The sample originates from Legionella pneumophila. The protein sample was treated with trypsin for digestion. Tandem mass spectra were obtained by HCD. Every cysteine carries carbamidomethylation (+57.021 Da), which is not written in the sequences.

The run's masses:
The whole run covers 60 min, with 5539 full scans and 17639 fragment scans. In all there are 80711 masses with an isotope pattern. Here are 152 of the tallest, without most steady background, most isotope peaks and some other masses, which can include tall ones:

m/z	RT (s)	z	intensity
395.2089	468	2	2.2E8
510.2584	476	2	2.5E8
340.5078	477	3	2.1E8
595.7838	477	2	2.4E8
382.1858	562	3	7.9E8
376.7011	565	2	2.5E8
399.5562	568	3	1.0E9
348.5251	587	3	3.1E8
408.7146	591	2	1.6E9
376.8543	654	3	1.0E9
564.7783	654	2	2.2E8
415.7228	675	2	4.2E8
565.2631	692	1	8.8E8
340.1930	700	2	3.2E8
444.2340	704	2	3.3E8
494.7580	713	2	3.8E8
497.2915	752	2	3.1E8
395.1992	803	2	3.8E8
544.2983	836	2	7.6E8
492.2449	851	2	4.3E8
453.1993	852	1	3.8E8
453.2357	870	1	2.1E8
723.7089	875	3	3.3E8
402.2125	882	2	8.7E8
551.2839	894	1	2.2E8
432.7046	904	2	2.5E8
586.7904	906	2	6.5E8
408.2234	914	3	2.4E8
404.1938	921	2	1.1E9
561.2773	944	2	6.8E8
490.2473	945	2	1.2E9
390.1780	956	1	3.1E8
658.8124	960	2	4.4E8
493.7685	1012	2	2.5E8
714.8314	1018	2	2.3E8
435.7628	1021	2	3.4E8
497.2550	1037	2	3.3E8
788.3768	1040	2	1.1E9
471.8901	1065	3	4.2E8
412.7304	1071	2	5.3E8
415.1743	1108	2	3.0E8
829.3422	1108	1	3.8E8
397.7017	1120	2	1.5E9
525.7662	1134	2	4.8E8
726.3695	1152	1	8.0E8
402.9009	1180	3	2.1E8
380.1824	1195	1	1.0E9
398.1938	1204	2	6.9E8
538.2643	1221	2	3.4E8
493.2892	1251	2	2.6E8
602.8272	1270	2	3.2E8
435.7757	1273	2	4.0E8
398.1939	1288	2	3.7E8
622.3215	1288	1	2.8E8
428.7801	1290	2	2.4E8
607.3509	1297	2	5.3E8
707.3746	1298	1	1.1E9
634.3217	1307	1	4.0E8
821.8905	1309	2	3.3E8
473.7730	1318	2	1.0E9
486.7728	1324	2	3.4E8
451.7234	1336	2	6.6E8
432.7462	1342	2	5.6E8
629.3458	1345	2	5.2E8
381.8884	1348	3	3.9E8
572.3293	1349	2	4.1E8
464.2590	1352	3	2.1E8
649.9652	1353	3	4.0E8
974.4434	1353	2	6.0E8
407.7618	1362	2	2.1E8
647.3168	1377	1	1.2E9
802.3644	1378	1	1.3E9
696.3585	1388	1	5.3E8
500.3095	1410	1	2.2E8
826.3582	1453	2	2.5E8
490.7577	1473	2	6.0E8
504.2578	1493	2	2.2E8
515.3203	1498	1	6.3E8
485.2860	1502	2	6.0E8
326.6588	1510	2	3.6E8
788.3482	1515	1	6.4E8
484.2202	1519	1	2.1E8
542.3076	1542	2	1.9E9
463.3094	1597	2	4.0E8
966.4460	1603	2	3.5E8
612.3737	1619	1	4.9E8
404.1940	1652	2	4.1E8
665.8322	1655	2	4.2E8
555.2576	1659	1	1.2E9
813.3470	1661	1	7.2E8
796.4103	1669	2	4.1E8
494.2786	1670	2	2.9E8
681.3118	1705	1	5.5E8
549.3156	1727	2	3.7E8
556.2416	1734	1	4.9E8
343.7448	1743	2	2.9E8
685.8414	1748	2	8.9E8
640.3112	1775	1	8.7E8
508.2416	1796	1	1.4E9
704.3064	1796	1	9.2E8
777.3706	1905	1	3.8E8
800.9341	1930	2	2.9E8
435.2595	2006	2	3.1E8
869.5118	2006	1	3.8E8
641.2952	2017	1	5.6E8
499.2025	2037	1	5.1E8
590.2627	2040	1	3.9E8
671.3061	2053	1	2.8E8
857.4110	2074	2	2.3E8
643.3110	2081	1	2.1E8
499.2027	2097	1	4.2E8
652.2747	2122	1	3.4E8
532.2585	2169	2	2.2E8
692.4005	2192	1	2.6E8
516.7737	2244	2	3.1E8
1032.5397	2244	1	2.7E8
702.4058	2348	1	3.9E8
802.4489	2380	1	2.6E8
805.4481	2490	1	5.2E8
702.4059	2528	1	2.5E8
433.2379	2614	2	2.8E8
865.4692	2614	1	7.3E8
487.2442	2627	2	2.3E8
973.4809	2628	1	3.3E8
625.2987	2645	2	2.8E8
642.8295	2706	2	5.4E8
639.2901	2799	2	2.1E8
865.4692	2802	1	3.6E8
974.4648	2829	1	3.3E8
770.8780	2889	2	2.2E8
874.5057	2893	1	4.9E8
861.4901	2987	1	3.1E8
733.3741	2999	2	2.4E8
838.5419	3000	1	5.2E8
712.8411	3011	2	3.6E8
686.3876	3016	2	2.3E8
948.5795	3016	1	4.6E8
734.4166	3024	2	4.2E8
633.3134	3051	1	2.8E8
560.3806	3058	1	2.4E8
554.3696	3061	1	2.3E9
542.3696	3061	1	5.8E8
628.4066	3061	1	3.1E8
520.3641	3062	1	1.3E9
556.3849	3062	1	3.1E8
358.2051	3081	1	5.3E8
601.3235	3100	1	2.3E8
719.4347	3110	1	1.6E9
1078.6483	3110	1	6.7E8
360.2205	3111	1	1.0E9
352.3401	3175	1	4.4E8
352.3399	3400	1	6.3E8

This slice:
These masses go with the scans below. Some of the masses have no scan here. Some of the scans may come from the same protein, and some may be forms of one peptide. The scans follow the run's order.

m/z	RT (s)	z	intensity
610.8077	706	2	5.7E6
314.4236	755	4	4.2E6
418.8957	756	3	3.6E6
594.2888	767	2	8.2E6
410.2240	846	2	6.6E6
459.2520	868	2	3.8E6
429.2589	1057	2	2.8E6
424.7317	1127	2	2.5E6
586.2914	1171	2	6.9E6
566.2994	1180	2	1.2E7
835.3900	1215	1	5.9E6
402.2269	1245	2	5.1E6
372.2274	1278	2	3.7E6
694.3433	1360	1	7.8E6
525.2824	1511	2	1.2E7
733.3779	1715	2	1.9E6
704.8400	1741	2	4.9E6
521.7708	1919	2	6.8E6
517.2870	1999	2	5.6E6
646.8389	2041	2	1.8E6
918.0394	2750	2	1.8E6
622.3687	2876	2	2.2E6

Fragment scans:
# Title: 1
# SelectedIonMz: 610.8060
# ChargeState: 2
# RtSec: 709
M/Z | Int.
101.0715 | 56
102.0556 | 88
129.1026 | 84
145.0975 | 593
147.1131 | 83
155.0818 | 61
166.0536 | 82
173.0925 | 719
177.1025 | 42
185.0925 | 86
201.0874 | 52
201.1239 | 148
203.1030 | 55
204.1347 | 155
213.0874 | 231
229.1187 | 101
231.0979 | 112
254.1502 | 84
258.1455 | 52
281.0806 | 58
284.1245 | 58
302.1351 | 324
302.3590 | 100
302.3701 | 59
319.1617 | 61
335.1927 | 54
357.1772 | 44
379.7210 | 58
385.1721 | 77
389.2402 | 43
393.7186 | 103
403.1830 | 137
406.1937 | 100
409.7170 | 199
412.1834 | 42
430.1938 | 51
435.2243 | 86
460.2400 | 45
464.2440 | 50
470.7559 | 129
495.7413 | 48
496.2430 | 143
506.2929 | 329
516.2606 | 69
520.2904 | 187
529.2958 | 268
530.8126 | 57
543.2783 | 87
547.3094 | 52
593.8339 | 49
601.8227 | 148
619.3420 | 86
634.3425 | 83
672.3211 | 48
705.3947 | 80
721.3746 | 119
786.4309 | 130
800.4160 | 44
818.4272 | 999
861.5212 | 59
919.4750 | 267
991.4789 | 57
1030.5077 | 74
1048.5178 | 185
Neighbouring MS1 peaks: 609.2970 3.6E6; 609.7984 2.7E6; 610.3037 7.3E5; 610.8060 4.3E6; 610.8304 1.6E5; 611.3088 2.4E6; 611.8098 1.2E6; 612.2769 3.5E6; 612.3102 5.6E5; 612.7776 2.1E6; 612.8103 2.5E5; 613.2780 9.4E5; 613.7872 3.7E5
Peak identities: y1 = 147.1131; y3 = 389.2402; y5 = 547.3094; y6 = 634.3425; y7 = 721.3746; y8 = 818.4272; y8++ = 409.7170; y9 = 919.4750; y9++ = 460.2400; y10 = 1048.5178; b2 = 173.0925; b3 = 302.1351; b4 = 403.1830; y1-H2O = 129.1026; y2-H2O = 258.1455; y5-H2O = 529.2958; y8-H2O = 800.4160; y10-H2O = 1030.5077; b2-H2O = 155.0818; b3-H2O = 284.1245; b4-H2O = 385.1721; a2 = 145.0975; internal-PS = 185.0925; internal-AE = 201.0874; internal-ET-CO = 203.1030; internal-ET-H2O = 213.0874; internal-ET = 231.0979; internal-PSSSA = 430.1938; internal-PSSSAI = 543.2783; Imm-E = 102.0556
Peptide call: TAETPSSSAIEK - very strong, 99%

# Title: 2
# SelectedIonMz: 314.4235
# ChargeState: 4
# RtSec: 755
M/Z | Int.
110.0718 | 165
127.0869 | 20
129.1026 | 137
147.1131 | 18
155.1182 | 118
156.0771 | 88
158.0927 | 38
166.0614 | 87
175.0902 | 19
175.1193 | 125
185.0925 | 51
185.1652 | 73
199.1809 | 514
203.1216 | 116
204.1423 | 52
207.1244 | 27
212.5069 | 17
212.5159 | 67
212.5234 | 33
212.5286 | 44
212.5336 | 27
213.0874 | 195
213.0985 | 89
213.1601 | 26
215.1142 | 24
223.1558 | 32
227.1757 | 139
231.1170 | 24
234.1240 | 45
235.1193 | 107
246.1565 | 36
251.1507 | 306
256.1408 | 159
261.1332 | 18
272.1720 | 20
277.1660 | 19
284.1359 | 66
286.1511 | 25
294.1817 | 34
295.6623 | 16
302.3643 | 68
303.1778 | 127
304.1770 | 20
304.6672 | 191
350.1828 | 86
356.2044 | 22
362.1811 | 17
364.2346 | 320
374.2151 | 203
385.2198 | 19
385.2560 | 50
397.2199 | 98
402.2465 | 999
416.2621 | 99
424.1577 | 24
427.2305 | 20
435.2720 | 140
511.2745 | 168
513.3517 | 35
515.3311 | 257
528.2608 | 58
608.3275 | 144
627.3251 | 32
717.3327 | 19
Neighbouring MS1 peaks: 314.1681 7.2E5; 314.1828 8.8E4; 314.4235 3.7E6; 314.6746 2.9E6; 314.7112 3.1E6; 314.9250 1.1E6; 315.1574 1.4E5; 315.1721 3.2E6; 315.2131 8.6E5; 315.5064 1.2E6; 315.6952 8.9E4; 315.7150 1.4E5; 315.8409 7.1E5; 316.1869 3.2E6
Peak identities: y1 = 175.1193; y2 = 246.1565; y3 = 374.2151; y4 = 511.2745; y4++ = 256.1408; y5 = 608.3275; y5++ = 304.6672; y6++ = 362.1811; y10++++ = 286.1511; b2 = 251.1507; b3 = 364.2346; b4 = 435.2720; y1-NH3 = 158.0927; y3-H2O = 356.2044; a2 = 223.1558; Imm-H = 110.0718
Peptide call: LHLAPDPHQAR - very strong, 99%

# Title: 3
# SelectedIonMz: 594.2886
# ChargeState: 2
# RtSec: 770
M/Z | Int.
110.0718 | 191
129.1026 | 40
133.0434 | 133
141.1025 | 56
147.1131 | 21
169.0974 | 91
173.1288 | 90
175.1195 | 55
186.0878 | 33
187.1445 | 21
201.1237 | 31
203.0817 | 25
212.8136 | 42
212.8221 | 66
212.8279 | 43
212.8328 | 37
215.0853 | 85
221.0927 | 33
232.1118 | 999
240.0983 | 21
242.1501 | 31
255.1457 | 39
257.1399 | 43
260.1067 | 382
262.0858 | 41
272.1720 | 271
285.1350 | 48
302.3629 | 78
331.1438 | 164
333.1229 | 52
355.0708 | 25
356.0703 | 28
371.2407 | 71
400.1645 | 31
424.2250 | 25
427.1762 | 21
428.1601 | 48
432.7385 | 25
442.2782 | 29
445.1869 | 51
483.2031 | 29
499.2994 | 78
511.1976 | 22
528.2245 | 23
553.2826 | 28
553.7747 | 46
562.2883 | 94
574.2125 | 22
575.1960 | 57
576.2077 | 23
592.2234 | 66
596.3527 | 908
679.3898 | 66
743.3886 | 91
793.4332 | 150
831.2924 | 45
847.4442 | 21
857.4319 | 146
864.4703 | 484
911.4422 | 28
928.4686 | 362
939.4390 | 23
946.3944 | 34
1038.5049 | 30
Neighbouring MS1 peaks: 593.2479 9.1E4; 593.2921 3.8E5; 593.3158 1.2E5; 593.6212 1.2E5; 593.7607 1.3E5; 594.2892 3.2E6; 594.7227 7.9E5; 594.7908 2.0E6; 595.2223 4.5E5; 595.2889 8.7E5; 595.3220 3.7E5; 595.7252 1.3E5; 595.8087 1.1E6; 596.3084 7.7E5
Peak identities: y1 = 175.1195; y2 = 272.1720; y3 = 371.2407; y4 = 442.2782; y5 = 499.2994; y6 = 596.3527; y7 = 743.3886; y8 = 857.4319; y9 = 928.4686; b2 = 260.1067; b3 = 331.1438; b4 = 445.1869; b5 = 592.2234; y2-NH3 = 255.1457; y7-CH4SO = 679.3898; y8-CH4SO = 793.4332; y9-CH4SO = 864.4703; y9-NH3 = 911.4422; b4-H2O = 427.1762; b4-NH3 = 428.1601; b5-CH4SO = 528.2245; b5-H2O = 574.2125; b5-NH3 = 575.1960; a1 = 133.0434; a2 = 232.1118; precursor-CH4SO++ = 562.2883; internal-AN = 186.0878; internal-NM[+15.9949] = 262.0858; internal-ANM[+15.9949] = 333.1229
Peptide call: CVANM[+15.9949]PGAVPR - very strong, 99%

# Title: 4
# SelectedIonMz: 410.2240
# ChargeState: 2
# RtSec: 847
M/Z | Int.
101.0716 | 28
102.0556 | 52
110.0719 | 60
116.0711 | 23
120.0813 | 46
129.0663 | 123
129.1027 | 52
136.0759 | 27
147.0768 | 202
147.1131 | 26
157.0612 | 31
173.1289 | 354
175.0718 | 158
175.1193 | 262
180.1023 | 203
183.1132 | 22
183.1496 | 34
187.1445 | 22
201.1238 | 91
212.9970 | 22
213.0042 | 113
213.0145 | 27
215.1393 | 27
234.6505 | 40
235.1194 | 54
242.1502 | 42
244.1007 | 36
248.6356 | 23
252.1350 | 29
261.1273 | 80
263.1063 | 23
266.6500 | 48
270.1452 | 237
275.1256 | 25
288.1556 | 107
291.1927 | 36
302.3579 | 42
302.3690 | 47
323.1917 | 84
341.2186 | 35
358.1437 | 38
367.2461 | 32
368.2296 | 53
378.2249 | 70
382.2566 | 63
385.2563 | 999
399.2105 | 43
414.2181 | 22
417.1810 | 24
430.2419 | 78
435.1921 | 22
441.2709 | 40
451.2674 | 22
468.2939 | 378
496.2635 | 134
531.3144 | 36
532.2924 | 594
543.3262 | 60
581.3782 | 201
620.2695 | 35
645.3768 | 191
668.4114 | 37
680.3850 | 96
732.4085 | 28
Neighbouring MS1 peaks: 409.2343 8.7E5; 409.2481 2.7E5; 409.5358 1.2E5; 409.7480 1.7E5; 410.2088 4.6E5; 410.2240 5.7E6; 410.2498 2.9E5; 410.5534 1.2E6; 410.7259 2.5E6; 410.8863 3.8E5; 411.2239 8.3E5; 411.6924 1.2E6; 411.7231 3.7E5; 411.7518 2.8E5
Peak identities: y1 = 175.1193; y3 = 385.2563; y4 = 532.2924; y4++ = 266.6500; y5 = 645.3768; y5++ = 323.1917; y6 = 732.4085; b2 = 175.0718; b3 = 288.1556; b4 = 435.1921; y3-H2O = 367.2461; y3-NH3 = 368.2296; y4-CH4SO = 468.2939; y4-CH4SO++ = 234.6505; y5-CH4SO = 581.3782; y5-CH4SO++ = 291.1927; y6-CH4SO = 668.4114; b2-H2O = 157.0612; b3-H2O = 270.1452; b4-H2O = 417.1810; a2 = 147.0768; precursor-CH4SO++ = 378.2249; internal-SI-CO = 173.1289; internal-SI-H2O = 183.1132; internal-SI = 201.1238; internal-IM[+15.9949] = 261.1273
Peptide call: SSIM[+15.9949]PIR - very strong, 99%

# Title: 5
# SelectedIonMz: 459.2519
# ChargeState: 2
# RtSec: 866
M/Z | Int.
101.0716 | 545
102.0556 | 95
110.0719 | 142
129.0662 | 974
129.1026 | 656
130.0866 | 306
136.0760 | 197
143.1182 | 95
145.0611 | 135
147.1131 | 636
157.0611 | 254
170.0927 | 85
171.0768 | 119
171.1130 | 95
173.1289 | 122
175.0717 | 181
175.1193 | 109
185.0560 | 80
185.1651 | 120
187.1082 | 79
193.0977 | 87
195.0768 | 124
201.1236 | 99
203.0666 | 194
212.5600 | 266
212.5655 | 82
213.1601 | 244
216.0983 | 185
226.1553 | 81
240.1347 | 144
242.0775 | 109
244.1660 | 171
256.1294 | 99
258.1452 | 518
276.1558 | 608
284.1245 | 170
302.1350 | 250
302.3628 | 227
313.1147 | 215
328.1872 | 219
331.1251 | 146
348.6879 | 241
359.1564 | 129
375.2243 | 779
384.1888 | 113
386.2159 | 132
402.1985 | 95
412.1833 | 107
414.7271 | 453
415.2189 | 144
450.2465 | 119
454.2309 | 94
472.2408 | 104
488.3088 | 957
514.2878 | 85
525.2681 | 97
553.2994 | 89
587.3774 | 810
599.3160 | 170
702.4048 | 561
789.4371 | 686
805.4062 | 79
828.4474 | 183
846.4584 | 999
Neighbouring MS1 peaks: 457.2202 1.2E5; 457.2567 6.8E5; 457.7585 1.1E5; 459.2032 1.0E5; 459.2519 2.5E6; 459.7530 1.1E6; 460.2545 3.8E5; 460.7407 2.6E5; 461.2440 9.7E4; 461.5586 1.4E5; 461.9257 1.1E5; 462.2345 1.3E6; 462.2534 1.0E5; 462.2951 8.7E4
Peak identities: y1 = 147.1131; y2 = 276.1558; y3 = 375.2243; y4 = 488.3088; y5 = 587.3774; y6 = 702.4048; y7 = 789.4371; y8 = 846.4584; b2 = 129.0662; b3 = 216.0983; b4 = 331.1251; y1-H2O = 129.1026; y1-NH3 = 130.0866; y2-H2O = 258.1452; y7-H2O++ = 386.2159; y8-H2O = 828.4474; y8-H2O++ = 414.7271; y8-NH3++ = 415.2189; b4-H2O = 313.1147; b5-H2O = 412.1833; b6-H2O = 525.2681; a2 = 101.0716; precursor-H2O++ = 450.2465; internal-GS = 145.0611; internal-SD-CO = 175.0717; internal-SD-H2O = 185.0560; internal-VL-CO = 185.1651; internal-SD = 203.0666; internal-VL = 213.1601; internal-SDV-H2O = 284.1245; internal-SDV = 302.1350; internal-DVL = 328.1872; internal-GSDV = 359.1564; Imm-E = 102.0556
Peptide call: AGSDVLVEK - very strong, 99%

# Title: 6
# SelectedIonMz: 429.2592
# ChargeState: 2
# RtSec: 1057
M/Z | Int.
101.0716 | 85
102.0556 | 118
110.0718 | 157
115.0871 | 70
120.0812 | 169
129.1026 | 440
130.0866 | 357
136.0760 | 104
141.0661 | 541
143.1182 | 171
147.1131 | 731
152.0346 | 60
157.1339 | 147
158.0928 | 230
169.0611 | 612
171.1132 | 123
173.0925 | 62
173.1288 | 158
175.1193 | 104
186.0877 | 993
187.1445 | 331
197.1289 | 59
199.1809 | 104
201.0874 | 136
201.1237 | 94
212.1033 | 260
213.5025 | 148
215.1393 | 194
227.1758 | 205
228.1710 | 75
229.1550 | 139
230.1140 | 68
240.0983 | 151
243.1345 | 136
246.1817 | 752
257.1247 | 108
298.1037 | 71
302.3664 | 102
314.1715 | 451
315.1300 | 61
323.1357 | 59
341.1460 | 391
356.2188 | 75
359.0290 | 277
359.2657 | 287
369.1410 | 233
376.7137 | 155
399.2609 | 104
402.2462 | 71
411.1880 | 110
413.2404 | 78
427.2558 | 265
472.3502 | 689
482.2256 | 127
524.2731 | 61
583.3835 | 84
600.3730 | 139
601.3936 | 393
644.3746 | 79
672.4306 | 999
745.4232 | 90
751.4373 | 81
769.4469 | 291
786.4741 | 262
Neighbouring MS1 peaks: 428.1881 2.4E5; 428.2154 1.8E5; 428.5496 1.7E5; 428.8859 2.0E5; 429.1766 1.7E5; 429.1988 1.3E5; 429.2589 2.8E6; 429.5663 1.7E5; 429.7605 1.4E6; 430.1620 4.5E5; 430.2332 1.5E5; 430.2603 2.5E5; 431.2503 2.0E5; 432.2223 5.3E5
Peak identities: y1 = 147.1131; y2 = 246.1817; y3 = 359.2657; y4 = 472.3502; y5 = 601.3936; y6 = 672.4306; y7 = 786.4741; b2 = 186.0877; b3 = 257.1247; y1-H2O = 129.1026; y1-NH3 = 130.0866; y2-H2O = 228.1710; y2-NH3 = 229.1550; y5-H2O = 583.3835; y7-NH3 = 769.4469; b2-NH3 = 169.0611; b3-NH3 = 240.0983; b4-NH3 = 369.1410; b5-NH3 = 482.2256; a2 = 158.0928; internal-AE-CO = 173.0925; internal-LI-CO = 199.1809; internal-AE = 201.0874; internal-EL-CO = 215.1393; internal-LI = 227.1758; internal-EL = 243.1345; internal-AEL = 314.1715; internal-NAE = 315.1300; internal-ELI = 356.2188; internal-AELI = 427.2558; Imm-E = 102.0556
Peptide call: ANAELIVK - very strong, 99%

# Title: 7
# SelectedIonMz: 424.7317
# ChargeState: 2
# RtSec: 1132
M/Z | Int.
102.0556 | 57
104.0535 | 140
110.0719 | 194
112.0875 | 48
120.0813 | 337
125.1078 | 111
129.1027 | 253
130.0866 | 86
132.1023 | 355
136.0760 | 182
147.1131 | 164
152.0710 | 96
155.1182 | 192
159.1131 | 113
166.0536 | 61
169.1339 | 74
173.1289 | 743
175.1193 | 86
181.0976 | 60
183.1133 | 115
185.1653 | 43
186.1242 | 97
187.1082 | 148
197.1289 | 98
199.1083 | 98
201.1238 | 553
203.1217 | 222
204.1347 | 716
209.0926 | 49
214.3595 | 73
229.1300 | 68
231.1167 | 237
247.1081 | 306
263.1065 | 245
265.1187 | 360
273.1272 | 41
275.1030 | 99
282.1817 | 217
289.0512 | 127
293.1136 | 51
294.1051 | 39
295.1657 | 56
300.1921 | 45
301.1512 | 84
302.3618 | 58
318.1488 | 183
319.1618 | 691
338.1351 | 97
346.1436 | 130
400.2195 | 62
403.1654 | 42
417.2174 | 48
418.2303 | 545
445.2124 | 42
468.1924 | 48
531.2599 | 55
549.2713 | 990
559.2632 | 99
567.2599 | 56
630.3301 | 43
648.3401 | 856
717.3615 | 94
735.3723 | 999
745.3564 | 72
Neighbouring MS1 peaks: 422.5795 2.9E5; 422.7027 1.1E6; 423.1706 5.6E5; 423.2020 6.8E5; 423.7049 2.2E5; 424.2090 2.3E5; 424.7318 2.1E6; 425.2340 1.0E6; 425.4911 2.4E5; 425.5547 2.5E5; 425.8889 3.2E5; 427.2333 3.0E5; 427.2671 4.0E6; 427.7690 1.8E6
Peak identities: y1 = 147.1131; y2 = 204.1347; y3 = 319.1618; y4 = 418.2303; y5 = 549.2713; y6 = 648.3401; y7 = 735.3723; b2 = 201.1238; b3 = 300.1921; y1-H2O = 129.1027; y1-NH3 = 130.0866; y2-H2O = 186.1242; y2-NH3 = 187.1082; y3-H2O = 301.1512; y4-H2O = 400.2195; y5-H2O = 531.2599; y6-H2O = 630.3301; y7-H2O = 717.3615; b2-H2O = 183.1133; b3-H2O = 282.1817; a2 = 173.1289; internal-VM-CO = 203.1217; internal-VM = 231.1167; internal-SVM = 318.1488; internal-MVD = 346.1436; internal-MVDG = 403.1654; internal-SVMV = 417.2174; internal-VMVD = 445.2124; Imm-M = 104.0535
Peptide call: LSVMVDGK - very strong, 99%

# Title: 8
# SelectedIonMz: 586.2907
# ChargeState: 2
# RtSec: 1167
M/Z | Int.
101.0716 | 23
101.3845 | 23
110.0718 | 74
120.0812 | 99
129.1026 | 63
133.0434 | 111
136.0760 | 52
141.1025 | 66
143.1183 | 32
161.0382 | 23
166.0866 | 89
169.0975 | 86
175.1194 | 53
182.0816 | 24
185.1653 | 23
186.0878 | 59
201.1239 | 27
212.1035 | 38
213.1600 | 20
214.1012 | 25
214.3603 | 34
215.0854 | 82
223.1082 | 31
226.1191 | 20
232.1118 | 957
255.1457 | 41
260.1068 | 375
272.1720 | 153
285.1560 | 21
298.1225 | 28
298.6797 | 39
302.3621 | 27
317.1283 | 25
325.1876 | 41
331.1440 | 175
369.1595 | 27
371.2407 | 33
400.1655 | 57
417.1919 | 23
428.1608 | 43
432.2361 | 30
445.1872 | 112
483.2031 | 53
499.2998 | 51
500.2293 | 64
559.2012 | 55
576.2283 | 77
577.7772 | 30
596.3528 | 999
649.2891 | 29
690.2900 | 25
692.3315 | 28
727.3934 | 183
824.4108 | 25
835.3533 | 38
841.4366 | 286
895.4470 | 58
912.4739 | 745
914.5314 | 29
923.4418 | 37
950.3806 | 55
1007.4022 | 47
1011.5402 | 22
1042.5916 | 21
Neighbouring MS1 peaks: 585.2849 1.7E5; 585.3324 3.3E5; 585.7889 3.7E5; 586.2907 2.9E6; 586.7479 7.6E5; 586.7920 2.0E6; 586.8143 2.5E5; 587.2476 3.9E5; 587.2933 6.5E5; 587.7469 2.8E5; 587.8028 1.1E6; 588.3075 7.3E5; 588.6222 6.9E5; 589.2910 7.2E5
Compared with scan 3, this peptide measures about 16.00 Da lighter. The peaks in common include scan 3's b2, b3, b4, y1, y2, y3, y5 and y6. Moved by the same mass: that scan's b5 to 576.2283, y7 to 727.3934, y8 to 841.4366, y9 to 912.4739.
Peak identities: y1 = 175.1194; y2 = 272.1720; y3 = 371.2407; y5 = 499.2998; y6 = 596.3528; y6++ = 298.6797; y7 = 727.3934; y8 = 841.4366; y9 = 912.4739; y10 = 1011.5402; b2 = 260.1068; b3 = 331.1440; b4 = 445.1872; b5 = 576.2283; y2-NH3 = 255.1457; y8-NH3 = 824.4108; y9-NH3 = 895.4470; b4-NH3 = 428.1608; b5-NH3 = 559.2012; a1 = 133.0434; a2 = 232.1118; a4 = 417.1919; precursor-NH3++ = 577.7772; internal-AN = 186.0878; internal-PGA = 226.1191; internal-VAN = 285.1560; internal-ANM = 317.1283; internal-PGAV = 325.1876; internal-NMPG = 400.1655
Peptide call: CVANMPGAVPR - very strong, 99%

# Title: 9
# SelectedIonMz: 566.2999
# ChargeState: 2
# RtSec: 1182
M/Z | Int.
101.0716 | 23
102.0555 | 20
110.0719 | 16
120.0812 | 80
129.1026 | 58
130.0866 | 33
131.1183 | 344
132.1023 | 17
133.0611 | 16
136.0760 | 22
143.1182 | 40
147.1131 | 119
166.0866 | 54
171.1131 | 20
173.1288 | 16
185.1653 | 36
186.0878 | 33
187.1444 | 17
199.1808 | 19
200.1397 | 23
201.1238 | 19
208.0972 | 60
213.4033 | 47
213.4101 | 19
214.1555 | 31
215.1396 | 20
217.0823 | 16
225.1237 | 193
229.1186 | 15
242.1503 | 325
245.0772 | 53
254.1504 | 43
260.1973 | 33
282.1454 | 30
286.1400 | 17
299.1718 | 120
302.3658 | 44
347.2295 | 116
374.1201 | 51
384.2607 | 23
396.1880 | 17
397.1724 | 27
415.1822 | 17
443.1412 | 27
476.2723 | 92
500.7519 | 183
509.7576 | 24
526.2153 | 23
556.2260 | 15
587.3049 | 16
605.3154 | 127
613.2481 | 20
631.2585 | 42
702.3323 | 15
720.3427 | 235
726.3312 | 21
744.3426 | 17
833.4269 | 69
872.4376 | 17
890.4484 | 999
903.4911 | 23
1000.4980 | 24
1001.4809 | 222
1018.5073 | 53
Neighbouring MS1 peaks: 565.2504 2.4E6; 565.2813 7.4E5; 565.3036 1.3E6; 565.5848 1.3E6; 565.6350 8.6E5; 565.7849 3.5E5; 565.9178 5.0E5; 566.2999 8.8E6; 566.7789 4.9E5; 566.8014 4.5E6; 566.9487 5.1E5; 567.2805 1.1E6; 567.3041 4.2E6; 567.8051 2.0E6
Peak identities: y1 = 147.1131; y2 = 260.1973; y3 = 347.2295; y4 = 476.2723; y5 = 605.3154; y6 = 720.3427; y7 = 833.4269; y8 = 890.4484; y9 = 1018.5073; y9++ = 509.7576; b2 = 242.1503; b3 = 299.1718; y1-H2O = 129.1026; y1-NH3 = 130.0866; y5-H2O = 587.3049; y6-H2O = 702.3323; y8-H2O = 872.4376; y9-H2O = 1000.4980; y9-NH3 = 1001.4809; y9-H2O++ = 500.7519; b2-NH3 = 225.1237; b3-NH3 = 282.1454; a2 = 214.1555; internal-GI-CO = 143.1182; internal-GI = 171.1131; internal-SI-CO = 173.1288; internal-QG = 186.0878; internal-SI = 201.1238; internal-ES = 217.0823; internal-ID = 229.1186; internal-DE = 245.0772; internal-GID = 286.1400; internal-DEE = 374.1201; internal-GIDE = 415.1822; Imm-Q = 101.0716; Imm-E = 102.0555
Peptide call: IQGIDEESIK - very strong, 99%

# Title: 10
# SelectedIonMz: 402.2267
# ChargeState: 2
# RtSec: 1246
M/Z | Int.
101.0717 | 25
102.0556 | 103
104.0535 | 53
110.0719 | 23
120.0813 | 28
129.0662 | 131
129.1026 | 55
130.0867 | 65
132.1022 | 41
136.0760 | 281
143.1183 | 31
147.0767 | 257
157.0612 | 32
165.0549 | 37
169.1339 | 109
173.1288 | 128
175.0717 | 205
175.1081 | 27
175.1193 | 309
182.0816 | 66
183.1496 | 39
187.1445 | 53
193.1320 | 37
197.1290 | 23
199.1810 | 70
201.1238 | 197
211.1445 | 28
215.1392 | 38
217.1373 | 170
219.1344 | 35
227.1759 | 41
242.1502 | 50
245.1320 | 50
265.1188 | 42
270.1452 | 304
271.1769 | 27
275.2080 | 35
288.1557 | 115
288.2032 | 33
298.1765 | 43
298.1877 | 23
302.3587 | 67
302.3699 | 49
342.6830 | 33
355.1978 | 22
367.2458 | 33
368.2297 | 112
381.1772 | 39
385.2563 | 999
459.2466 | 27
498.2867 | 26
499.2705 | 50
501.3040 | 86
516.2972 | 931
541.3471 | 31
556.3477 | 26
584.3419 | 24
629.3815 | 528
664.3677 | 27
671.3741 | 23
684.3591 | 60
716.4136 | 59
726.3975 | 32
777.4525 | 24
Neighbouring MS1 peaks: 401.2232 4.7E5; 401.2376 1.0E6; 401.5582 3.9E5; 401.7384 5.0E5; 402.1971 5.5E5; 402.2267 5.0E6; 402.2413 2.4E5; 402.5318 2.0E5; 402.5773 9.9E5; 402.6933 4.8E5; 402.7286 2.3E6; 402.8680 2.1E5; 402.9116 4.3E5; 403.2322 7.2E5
Compared with scan 4, this peptide measures about 15.99 Da lighter. The peaks in common include that scan's b2, b3, y1 and y3. Moved by the same mass: scan 4's y4 to 516.2972, y5 to 629.3815, y6 to 716.4136.
Peak identities: y1 = 175.1193; y2 = 288.2032; y3 = 385.2563; y4 = 516.2972; y5 = 629.3815; y6 = 716.4136; b2 = 175.0717; b3 = 288.1557; y2-NH3 = 271.1769; y3-H2O = 367.2458; y3-NH3 = 368.2297; y4-H2O = 498.2867; y4-NH3 = 499.2705; b2-H2O = 157.0612; b3-H2O = 270.1452; a2 = 147.0767; internal-SI-CO = 173.1288; internal-PI-CO = 183.1496; internal-SI = 201.1238; internal-PI = 211.1445; internal-IM-CO = 217.1373; internal-IM = 245.1320; Imm-M = 104.0535
Peptide call: SSIMPIR - very strong, 99%

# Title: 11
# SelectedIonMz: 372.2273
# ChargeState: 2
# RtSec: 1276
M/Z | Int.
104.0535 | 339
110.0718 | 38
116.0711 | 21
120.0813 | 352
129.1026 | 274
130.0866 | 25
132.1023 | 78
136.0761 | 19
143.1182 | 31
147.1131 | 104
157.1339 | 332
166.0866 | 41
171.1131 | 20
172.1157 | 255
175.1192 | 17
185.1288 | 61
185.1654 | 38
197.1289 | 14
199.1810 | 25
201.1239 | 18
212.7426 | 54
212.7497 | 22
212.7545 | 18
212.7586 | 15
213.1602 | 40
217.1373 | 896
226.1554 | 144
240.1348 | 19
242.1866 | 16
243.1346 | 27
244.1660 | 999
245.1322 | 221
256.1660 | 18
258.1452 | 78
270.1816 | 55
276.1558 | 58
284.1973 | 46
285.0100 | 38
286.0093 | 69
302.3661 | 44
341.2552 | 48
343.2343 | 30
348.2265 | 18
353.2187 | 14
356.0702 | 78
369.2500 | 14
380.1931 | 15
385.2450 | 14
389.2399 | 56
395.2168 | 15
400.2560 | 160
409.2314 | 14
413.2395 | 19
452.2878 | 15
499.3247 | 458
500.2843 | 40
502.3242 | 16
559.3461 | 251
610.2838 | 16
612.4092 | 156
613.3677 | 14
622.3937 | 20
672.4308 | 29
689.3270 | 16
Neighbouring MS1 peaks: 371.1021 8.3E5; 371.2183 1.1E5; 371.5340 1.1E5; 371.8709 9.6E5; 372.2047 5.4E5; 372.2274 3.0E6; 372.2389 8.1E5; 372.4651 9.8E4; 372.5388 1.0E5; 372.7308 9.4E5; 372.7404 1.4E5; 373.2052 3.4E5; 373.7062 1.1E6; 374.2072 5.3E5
Peak identities: y1 = 147.1131; y2 = 244.1660; y3 = 343.2343; y4 = 400.2560; y5 = 499.3247; y6 = 612.4092; b2 = 245.1322; y1-H2O = 129.1026; y1-NH3 = 130.0866; y2-H2O = 226.1554; a2 = 217.1373; internal-LV-CO = 185.1654; internal-VP = 197.1289; internal-LV = 213.1602; internal-VGV = 256.1660; internal-LVG = 270.1816; internal-VGVP = 353.2187; internal-LVGV = 369.2500; Imm-M = 104.0535
Peptide call: MLVGVPK - very strong, 99%

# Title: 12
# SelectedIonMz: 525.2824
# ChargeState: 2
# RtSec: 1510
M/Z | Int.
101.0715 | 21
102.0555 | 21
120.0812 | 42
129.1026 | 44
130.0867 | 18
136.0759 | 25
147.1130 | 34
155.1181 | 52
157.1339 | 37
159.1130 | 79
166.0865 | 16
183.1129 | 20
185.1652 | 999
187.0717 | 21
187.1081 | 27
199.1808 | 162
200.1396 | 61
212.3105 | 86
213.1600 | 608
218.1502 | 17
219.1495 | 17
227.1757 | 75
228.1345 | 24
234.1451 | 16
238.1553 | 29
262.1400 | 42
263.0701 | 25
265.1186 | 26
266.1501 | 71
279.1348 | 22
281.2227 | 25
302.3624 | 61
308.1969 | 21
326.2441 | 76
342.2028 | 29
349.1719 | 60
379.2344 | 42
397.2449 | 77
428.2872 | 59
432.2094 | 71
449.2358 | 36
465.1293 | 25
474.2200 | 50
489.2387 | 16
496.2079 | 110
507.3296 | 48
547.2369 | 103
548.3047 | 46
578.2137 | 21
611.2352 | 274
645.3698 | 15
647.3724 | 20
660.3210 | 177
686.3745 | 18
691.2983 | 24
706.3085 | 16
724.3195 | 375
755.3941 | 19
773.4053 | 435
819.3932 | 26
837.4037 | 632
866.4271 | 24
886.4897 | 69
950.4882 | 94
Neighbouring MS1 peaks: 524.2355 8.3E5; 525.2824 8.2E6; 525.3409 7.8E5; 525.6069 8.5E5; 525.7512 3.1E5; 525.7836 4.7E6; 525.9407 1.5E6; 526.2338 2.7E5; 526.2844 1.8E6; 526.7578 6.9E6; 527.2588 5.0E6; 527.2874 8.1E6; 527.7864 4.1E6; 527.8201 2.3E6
Peak identities: y1 = 147.1130; y2 = 262.1400; y3 = 349.1719; y4 = 496.2079; y5 = 611.2352; y6 = 724.3195; y7 = 837.4037; y8 = 950.4882; b2 = 213.1600; b3 = 326.2441; y1-H2O = 129.1026; y1-NH3 = 130.0867; y4-CH4SO = 432.2094; y5-CH4SO = 547.2369; y6-CH4SO = 660.3210; y6-H2O = 706.3085; y7-CH4SO = 773.4053; y7-H2O = 819.3932; y8-CH4SO = 886.4897; a2 = 185.1652; internal-LL-CO = 199.1808; internal-LL = 227.1757; internal-DM[+15.9949] = 263.0701; internal-LLD = 342.2028; internal-DM[+15.9949]SD = 465.1293; internal-LLDM[+15.9949] = 489.2387
Peptide call: VLLLDM[+15.9949]SDK - very strong, 99%

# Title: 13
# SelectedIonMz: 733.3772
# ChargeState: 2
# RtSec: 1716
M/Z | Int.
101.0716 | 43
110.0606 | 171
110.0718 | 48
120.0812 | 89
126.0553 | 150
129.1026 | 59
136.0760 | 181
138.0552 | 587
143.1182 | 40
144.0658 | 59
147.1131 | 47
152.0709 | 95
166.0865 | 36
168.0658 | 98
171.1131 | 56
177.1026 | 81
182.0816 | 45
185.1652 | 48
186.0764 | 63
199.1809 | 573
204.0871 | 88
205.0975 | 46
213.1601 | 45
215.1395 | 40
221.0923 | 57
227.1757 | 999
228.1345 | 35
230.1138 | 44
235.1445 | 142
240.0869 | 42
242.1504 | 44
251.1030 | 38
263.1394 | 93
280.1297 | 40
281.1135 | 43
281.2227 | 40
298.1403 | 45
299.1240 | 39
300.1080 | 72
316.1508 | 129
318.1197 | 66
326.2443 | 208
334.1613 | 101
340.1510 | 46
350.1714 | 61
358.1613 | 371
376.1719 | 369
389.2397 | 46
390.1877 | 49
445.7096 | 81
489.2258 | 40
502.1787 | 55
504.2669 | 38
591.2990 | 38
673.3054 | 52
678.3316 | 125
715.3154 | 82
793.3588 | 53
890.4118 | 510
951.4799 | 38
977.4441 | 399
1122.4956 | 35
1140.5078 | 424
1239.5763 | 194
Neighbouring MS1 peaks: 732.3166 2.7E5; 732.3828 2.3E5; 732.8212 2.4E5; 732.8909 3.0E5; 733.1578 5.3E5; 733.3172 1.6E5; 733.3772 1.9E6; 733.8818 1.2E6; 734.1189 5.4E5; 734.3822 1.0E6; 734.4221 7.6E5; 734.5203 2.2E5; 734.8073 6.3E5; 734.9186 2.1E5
Peak identities: y1 = 147.1131; y3 = 389.2397; y4 = 504.2669; y5 = 591.2990; y6 = 678.3316; y7 = 793.3588; y8 = 890.4118; y8++ = 445.7096; y9 = 977.4441; y9++ = 489.2258; y10 = 1140.5078; y11 = 1239.5763; b2 = 227.1757; b3 = 326.2443; y1-H2O = 129.1026; y10-H2O = 1122.4956; a2 = 199.1809; internal-LV-CO = 185.1652; internal-LV = 213.1601; internal-VY-CO = 235.1445; internal-YS = 251.1030; internal-VY = 263.1394; internal-SDL-H2O = 298.1403; internal-SDL = 316.1508; internal-DLE-H2O = 340.1510; internal-VYS = 350.1714; internal-DLE = 358.1613; internal-PDSSD = 502.1787; Imm-Y = 136.0760
Peptide call: LLVYSPDSSDLEK - very strong, 99%

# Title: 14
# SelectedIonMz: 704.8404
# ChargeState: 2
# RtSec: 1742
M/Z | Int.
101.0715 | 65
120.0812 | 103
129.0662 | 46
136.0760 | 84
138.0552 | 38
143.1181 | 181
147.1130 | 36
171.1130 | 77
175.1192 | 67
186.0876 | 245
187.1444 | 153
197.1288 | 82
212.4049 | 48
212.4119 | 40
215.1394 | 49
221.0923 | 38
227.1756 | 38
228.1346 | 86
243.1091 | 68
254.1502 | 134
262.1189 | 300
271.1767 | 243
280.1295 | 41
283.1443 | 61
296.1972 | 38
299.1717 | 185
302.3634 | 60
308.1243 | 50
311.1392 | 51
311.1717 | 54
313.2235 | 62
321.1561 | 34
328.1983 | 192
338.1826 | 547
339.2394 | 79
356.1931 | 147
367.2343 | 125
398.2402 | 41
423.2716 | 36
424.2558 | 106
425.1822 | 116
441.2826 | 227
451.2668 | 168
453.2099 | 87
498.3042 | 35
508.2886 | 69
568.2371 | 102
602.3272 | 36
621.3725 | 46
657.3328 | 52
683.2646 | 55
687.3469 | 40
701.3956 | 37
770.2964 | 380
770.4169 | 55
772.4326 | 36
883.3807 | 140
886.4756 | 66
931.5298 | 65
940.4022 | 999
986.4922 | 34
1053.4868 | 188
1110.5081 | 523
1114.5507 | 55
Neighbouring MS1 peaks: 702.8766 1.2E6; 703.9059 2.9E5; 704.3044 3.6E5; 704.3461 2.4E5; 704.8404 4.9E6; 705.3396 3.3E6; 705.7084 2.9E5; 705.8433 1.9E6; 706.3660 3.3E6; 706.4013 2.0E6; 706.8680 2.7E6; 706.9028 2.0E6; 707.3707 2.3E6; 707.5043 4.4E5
Peak identities: y1 = 175.1192; y2 = 338.1826; y3 = 453.2099; y4 = 568.2371; y5 = 683.2646; y6 = 770.2964; y7 = 883.3807; y8 = 940.4022; y9 = 1053.4868; y10 = 1110.5081; b2 = 129.0662; b3 = 186.0876; b4 = 299.1717; b5 = 356.1931; y2-NH3 = 321.1561; b6-H2O = 451.2668; b7-H2O = 508.2886; b8-H2O = 621.3725; a2 = 101.0715; a4 = 271.1767; a5 = 328.1983; internal-GL-CO = 143.1181; internal-GL = 171.1130; internal-GLG = 228.1346; Imm-Y = 136.0760
Peptide call: GAGLGIGISDDDYR - very strong, 99%

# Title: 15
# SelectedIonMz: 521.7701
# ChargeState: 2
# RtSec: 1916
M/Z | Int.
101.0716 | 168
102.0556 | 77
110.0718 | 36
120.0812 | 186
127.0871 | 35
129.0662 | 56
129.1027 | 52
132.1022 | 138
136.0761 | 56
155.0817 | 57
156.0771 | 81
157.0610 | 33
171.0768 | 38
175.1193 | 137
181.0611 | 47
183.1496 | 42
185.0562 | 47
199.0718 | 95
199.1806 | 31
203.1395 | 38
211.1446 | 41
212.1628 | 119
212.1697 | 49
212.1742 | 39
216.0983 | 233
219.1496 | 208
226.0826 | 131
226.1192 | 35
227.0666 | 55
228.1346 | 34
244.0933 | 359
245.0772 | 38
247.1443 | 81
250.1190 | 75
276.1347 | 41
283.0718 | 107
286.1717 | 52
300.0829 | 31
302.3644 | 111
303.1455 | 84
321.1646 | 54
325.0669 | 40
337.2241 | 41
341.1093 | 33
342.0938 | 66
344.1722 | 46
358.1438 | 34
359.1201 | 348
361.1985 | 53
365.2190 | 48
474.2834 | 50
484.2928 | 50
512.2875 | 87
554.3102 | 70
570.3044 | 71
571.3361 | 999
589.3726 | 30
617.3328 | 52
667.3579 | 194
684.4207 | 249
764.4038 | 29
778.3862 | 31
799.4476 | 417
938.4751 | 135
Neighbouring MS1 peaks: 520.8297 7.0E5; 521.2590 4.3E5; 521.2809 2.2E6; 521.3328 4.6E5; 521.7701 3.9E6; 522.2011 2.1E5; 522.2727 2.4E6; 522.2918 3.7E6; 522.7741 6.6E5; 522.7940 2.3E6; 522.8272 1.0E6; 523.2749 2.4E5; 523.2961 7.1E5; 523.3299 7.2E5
Peak identities: y1 = 175.1193; y2 = 361.1985; y3 = 474.2834; y4 = 571.3361; y4++ = 286.1717; y5 = 684.4207; y6 = 799.4476; b2 = 244.0933; b3 = 359.1201; y2-NH3 = 344.1722; y4-NH3 = 554.3102; b2-H2O = 226.0826; b2-NH3 = 227.0666; b3-H2O = 341.1093; b3-NH3 = 342.0938; a2 = 216.0983; internal-IP-CO = 183.1496; internal-IP = 211.1446; internal-ED = 245.0772; Imm-E = 102.0556
Peptide call: NEDIPLWR - very strong, 99%

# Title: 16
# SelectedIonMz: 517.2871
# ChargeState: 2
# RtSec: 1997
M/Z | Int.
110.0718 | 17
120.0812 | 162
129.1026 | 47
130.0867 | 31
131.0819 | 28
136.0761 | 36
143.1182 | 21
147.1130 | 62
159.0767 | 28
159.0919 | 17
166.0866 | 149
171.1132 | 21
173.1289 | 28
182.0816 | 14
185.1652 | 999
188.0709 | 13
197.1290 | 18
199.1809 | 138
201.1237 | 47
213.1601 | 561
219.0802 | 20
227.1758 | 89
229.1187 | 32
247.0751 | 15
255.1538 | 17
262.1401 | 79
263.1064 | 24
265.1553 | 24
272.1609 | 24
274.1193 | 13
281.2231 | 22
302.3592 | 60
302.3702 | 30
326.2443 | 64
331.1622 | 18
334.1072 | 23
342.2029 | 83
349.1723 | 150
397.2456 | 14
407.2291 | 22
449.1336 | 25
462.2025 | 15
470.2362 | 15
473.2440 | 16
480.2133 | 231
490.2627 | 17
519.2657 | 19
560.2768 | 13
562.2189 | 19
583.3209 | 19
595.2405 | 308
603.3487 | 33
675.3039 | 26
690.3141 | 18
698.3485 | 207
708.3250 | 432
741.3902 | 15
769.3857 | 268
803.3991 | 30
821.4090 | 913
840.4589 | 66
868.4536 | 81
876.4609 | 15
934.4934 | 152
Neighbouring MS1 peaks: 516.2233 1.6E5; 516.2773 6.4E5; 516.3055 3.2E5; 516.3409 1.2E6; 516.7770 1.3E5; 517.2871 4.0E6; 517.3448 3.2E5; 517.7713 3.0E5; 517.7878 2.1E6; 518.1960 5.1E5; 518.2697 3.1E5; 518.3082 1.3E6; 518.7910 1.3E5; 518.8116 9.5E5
Compared with scan 12, the neutral mass is about 15.99 Da lighter. The peaks in common include that scan's b2, b3, y1, y2 and y3. Moved by the same mass: that scan's y4 to 480.2133, y5 to 595.2405, y6 to 708.3250, y7 to 821.4090, y8 to 934.4934.
Peak identities: y1 = 147.1130; y2 = 262.1401; y3 = 349.1723; y4 = 480.2133; y5 = 595.2405; y6 = 708.3250; y7 = 821.4090; y8 = 934.4934; b2 = 213.1601; b3 = 326.2443; y1-H2O = 129.1026; y1-NH3 = 130.0867; y3-H2O = 331.1622; y4-H2O = 462.2025; y6-H2O = 690.3141; y7-H2O = 803.3991; a2 = 185.1652; internal-LL-CO = 199.1809; internal-LD-CO = 201.1237; internal-MS = 219.0802; internal-LL = 227.1758; internal-LD = 229.1187; internal-DM = 247.0751; internal-DMS = 334.1072; internal-LLD = 342.2029; internal-DMSD = 449.1336; internal-LLDM = 473.2440
Peptide call: VLLLDMSDK - very strong, 99%

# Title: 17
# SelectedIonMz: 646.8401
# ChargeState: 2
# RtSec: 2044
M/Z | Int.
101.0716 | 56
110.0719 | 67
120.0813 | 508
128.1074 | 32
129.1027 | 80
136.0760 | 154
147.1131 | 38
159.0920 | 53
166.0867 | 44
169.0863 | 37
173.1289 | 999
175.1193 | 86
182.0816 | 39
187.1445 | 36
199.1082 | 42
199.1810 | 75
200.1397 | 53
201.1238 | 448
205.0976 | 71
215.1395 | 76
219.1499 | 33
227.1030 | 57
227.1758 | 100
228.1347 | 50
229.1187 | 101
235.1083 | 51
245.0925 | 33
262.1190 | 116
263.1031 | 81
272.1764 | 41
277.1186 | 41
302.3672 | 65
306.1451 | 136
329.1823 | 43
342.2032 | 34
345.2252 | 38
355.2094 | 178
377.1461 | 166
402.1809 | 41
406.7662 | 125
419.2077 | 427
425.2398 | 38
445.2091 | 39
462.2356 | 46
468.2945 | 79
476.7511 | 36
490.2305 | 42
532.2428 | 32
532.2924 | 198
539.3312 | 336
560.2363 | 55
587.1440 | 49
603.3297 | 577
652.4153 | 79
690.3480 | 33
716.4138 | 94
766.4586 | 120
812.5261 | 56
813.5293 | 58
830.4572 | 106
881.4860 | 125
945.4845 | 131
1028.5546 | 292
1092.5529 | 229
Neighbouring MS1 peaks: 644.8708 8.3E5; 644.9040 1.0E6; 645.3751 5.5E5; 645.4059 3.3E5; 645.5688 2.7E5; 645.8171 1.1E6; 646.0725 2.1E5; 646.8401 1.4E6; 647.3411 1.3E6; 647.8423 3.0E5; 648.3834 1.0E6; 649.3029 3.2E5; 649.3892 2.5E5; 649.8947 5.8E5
Peak identities: y1 = 175.1193; y3 = 419.2077; y4 = 532.2924; y5 = 603.3297; y6 = 716.4138; y7 = 830.4572; y8 = 945.4845; y9 = 1092.5529; b2 = 201.1238; b6 = 690.3480; y3-CH4SO = 355.2094; y3-NH3 = 402.1809; y4-CH4SO = 468.2945; y5-CH4SO = 539.3312; y6-CH4SO = 652.4153; y7-CH4SO = 766.4586; y8-CH4SO = 881.4860; y9-CH4SO = 1028.5546; b4-H2O = 445.2091; b5-NH3 = 560.2363; a2 = 173.1289; internal-NI-CO = 200.1397; internal-NI = 228.1347; internal-FD-CO = 235.1083; internal-FD = 263.1031; internal-FDN = 377.1461; internal-FDNI = 490.2305; Imm-F = 120.0813
Peptide call: TVFDNIALPM[+15.9949]R - very strong, 99%

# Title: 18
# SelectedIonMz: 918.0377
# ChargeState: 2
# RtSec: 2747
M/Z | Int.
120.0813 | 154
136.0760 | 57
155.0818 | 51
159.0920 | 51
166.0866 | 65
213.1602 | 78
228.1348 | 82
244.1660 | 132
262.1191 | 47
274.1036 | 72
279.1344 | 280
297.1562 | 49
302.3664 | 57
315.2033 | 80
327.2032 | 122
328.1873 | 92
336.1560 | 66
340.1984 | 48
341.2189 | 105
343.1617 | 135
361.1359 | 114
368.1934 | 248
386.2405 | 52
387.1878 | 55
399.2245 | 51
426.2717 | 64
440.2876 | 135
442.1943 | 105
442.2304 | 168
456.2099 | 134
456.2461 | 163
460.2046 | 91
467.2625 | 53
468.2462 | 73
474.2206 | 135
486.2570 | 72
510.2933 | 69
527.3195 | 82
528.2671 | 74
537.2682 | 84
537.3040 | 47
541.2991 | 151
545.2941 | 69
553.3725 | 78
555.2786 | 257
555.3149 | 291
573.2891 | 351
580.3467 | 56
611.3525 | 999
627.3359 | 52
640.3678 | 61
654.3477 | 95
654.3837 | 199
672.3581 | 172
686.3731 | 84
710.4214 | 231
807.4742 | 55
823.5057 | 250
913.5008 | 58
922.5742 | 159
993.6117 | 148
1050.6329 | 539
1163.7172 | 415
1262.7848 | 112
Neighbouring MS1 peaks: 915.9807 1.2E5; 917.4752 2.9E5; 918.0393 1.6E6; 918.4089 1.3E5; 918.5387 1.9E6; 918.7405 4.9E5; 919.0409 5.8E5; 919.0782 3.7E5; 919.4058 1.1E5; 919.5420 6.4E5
Peak identities: y2 = 244.1660; y3 = 315.2033; y4 = 386.2405; y7 = 611.3525; y8 = 710.4214; y9 = 823.5057; y10 = 922.5742; y11 = 993.6117; y12 = 1050.6329; y13 = 1163.7172; y14 = 1262.7848; b5 = 460.2046; b6 = 573.2891; b7 = 672.3581; b10 = 913.5008; b5-H2O = 442.1943; b6-H2O = 555.2786; b7-H2O = 654.3477; a6 = 545.2941; internal-PG = 155.0818; internal-LV = 213.1602; internal-GAV = 228.1348; internal-SAD = 274.1036; internal-PGAA = 297.1562; internal-DLV = 328.1873; internal-VIGA = 341.2189; internal-SSAD = 361.1359; internal-PGAAA = 368.1934; internal-SADL = 387.1878; internal-ADLV = 399.2245
Peptide call: VSSADLVIGAVLVPGAAAPK - very strong, 99%

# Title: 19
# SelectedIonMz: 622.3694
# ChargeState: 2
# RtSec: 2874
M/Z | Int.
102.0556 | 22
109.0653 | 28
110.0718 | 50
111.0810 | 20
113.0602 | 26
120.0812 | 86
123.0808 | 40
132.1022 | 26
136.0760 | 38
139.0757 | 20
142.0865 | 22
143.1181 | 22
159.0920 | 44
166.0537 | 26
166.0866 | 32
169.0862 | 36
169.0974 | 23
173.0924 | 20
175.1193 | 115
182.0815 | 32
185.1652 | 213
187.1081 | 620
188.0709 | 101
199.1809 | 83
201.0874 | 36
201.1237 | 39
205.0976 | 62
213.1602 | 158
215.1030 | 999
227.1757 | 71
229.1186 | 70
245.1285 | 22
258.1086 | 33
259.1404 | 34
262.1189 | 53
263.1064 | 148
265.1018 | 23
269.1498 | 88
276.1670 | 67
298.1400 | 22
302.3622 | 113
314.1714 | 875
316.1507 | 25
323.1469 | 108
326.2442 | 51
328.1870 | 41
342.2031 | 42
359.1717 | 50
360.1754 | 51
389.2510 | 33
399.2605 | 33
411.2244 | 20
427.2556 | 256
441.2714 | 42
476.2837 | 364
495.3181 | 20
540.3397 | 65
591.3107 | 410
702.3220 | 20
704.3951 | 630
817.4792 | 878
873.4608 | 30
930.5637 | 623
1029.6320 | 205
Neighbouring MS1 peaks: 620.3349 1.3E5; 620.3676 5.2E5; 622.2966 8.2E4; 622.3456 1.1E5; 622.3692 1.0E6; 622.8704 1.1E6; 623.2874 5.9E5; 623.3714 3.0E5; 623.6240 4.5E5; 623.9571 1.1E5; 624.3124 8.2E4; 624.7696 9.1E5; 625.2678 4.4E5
Peak identities: y1 = 175.1193; y2 = 276.1670; y3 = 389.2510; y4 = 476.2837; y5 = 591.3107; y6 = 704.3951; y7 = 817.4792; y8 = 930.5637; y9 = 1029.6320; b2 = 215.1030; b3 = 314.1714; b4 = 427.2556; b5 = 540.3397; y2-NH3 = 259.1404; a2 = 187.1081; a4 = 399.2605; internal-VI-CO = 185.1652; internal-IL-CO = 199.1809; internal-SI = 201.1237; internal-VI = 213.1602; internal-IL = 227.1757; internal-LD = 229.1186; internal-LDS-H2O = 298.1400; internal-LDS = 316.1507; internal-VIL = 326.2442; internal-LLD = 342.2031
Peptide call: DVVILLDSITR - very strong, 99%

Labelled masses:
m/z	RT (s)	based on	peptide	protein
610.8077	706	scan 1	TAETPSSSAIEK	VWA domain-containing protein (A0AAN5PF72)
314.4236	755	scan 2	LHLAPDPHQAR	ald
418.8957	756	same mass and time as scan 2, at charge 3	LHLAPDPHQAR	ald
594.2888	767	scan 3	CVANM[+15.9949]PGAVPR	ald
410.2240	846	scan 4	SSIM[+15.9949]PIR	VWA domain-containing protein (A0AAN5PF72)
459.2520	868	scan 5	AGSDVLVEK	ald
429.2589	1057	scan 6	ANAELIVK	ald
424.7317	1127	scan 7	LSVMVDGK	metN
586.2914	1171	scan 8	CVANMPGAVPR	ald
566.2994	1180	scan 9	IQGIDEESIK	metN
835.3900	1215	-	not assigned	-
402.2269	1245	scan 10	SSIMPIR	VWA domain-containing protein (A0AAN5PF72)
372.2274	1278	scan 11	MLVGVPK	ald
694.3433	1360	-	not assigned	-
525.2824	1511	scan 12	VLLLDM[+15.9949]SDK	VWA domain-containing protein (A0AAN5PF72)
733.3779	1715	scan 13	LLVYSPDSSDLEK	VWA domain-containing protein (A0AAN5PF72)
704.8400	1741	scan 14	GAGLGIGISDDDYR	ald
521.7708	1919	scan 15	NEDIPLWR	VWA domain-containing protein (A0AAN5PF72)
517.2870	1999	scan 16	VLLLDMSDK	VWA domain-containing protein (A0AAN5PF72)
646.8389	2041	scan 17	TVFDNIALPM[+15.9949]R	metN
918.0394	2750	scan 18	VSSADLVIGAVLVPGAAAPK	ald
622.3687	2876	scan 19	DVVILLDSITR	rho

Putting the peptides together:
- Scans 1, 4, 10, 12, 13, 15 and 16: 5 peptides of VWA domain-containing protein (JBJ86_04025, A0AAN5PF72). These scans cover residues 95-103, 199-210, 221-227, 247-259 and 275-282 of its 310 residues.
- Scans 2, 3, 5, 6, 8, 11, 14 and 18: 7 peptides of Alanine dehydrogenase (ald, A0A131MLB3). These scans cover residues 1-7, 29-51, 66-73, 95-105, 229-248 and 297-307 of its 373 residues.
- Scans 7, 9 and 17: 3 peptides of Methionine import ATP-binding protein MetN (metN, Q5ZUG5). These scans cover residues 94-114 and 207-214 of its 341 residues.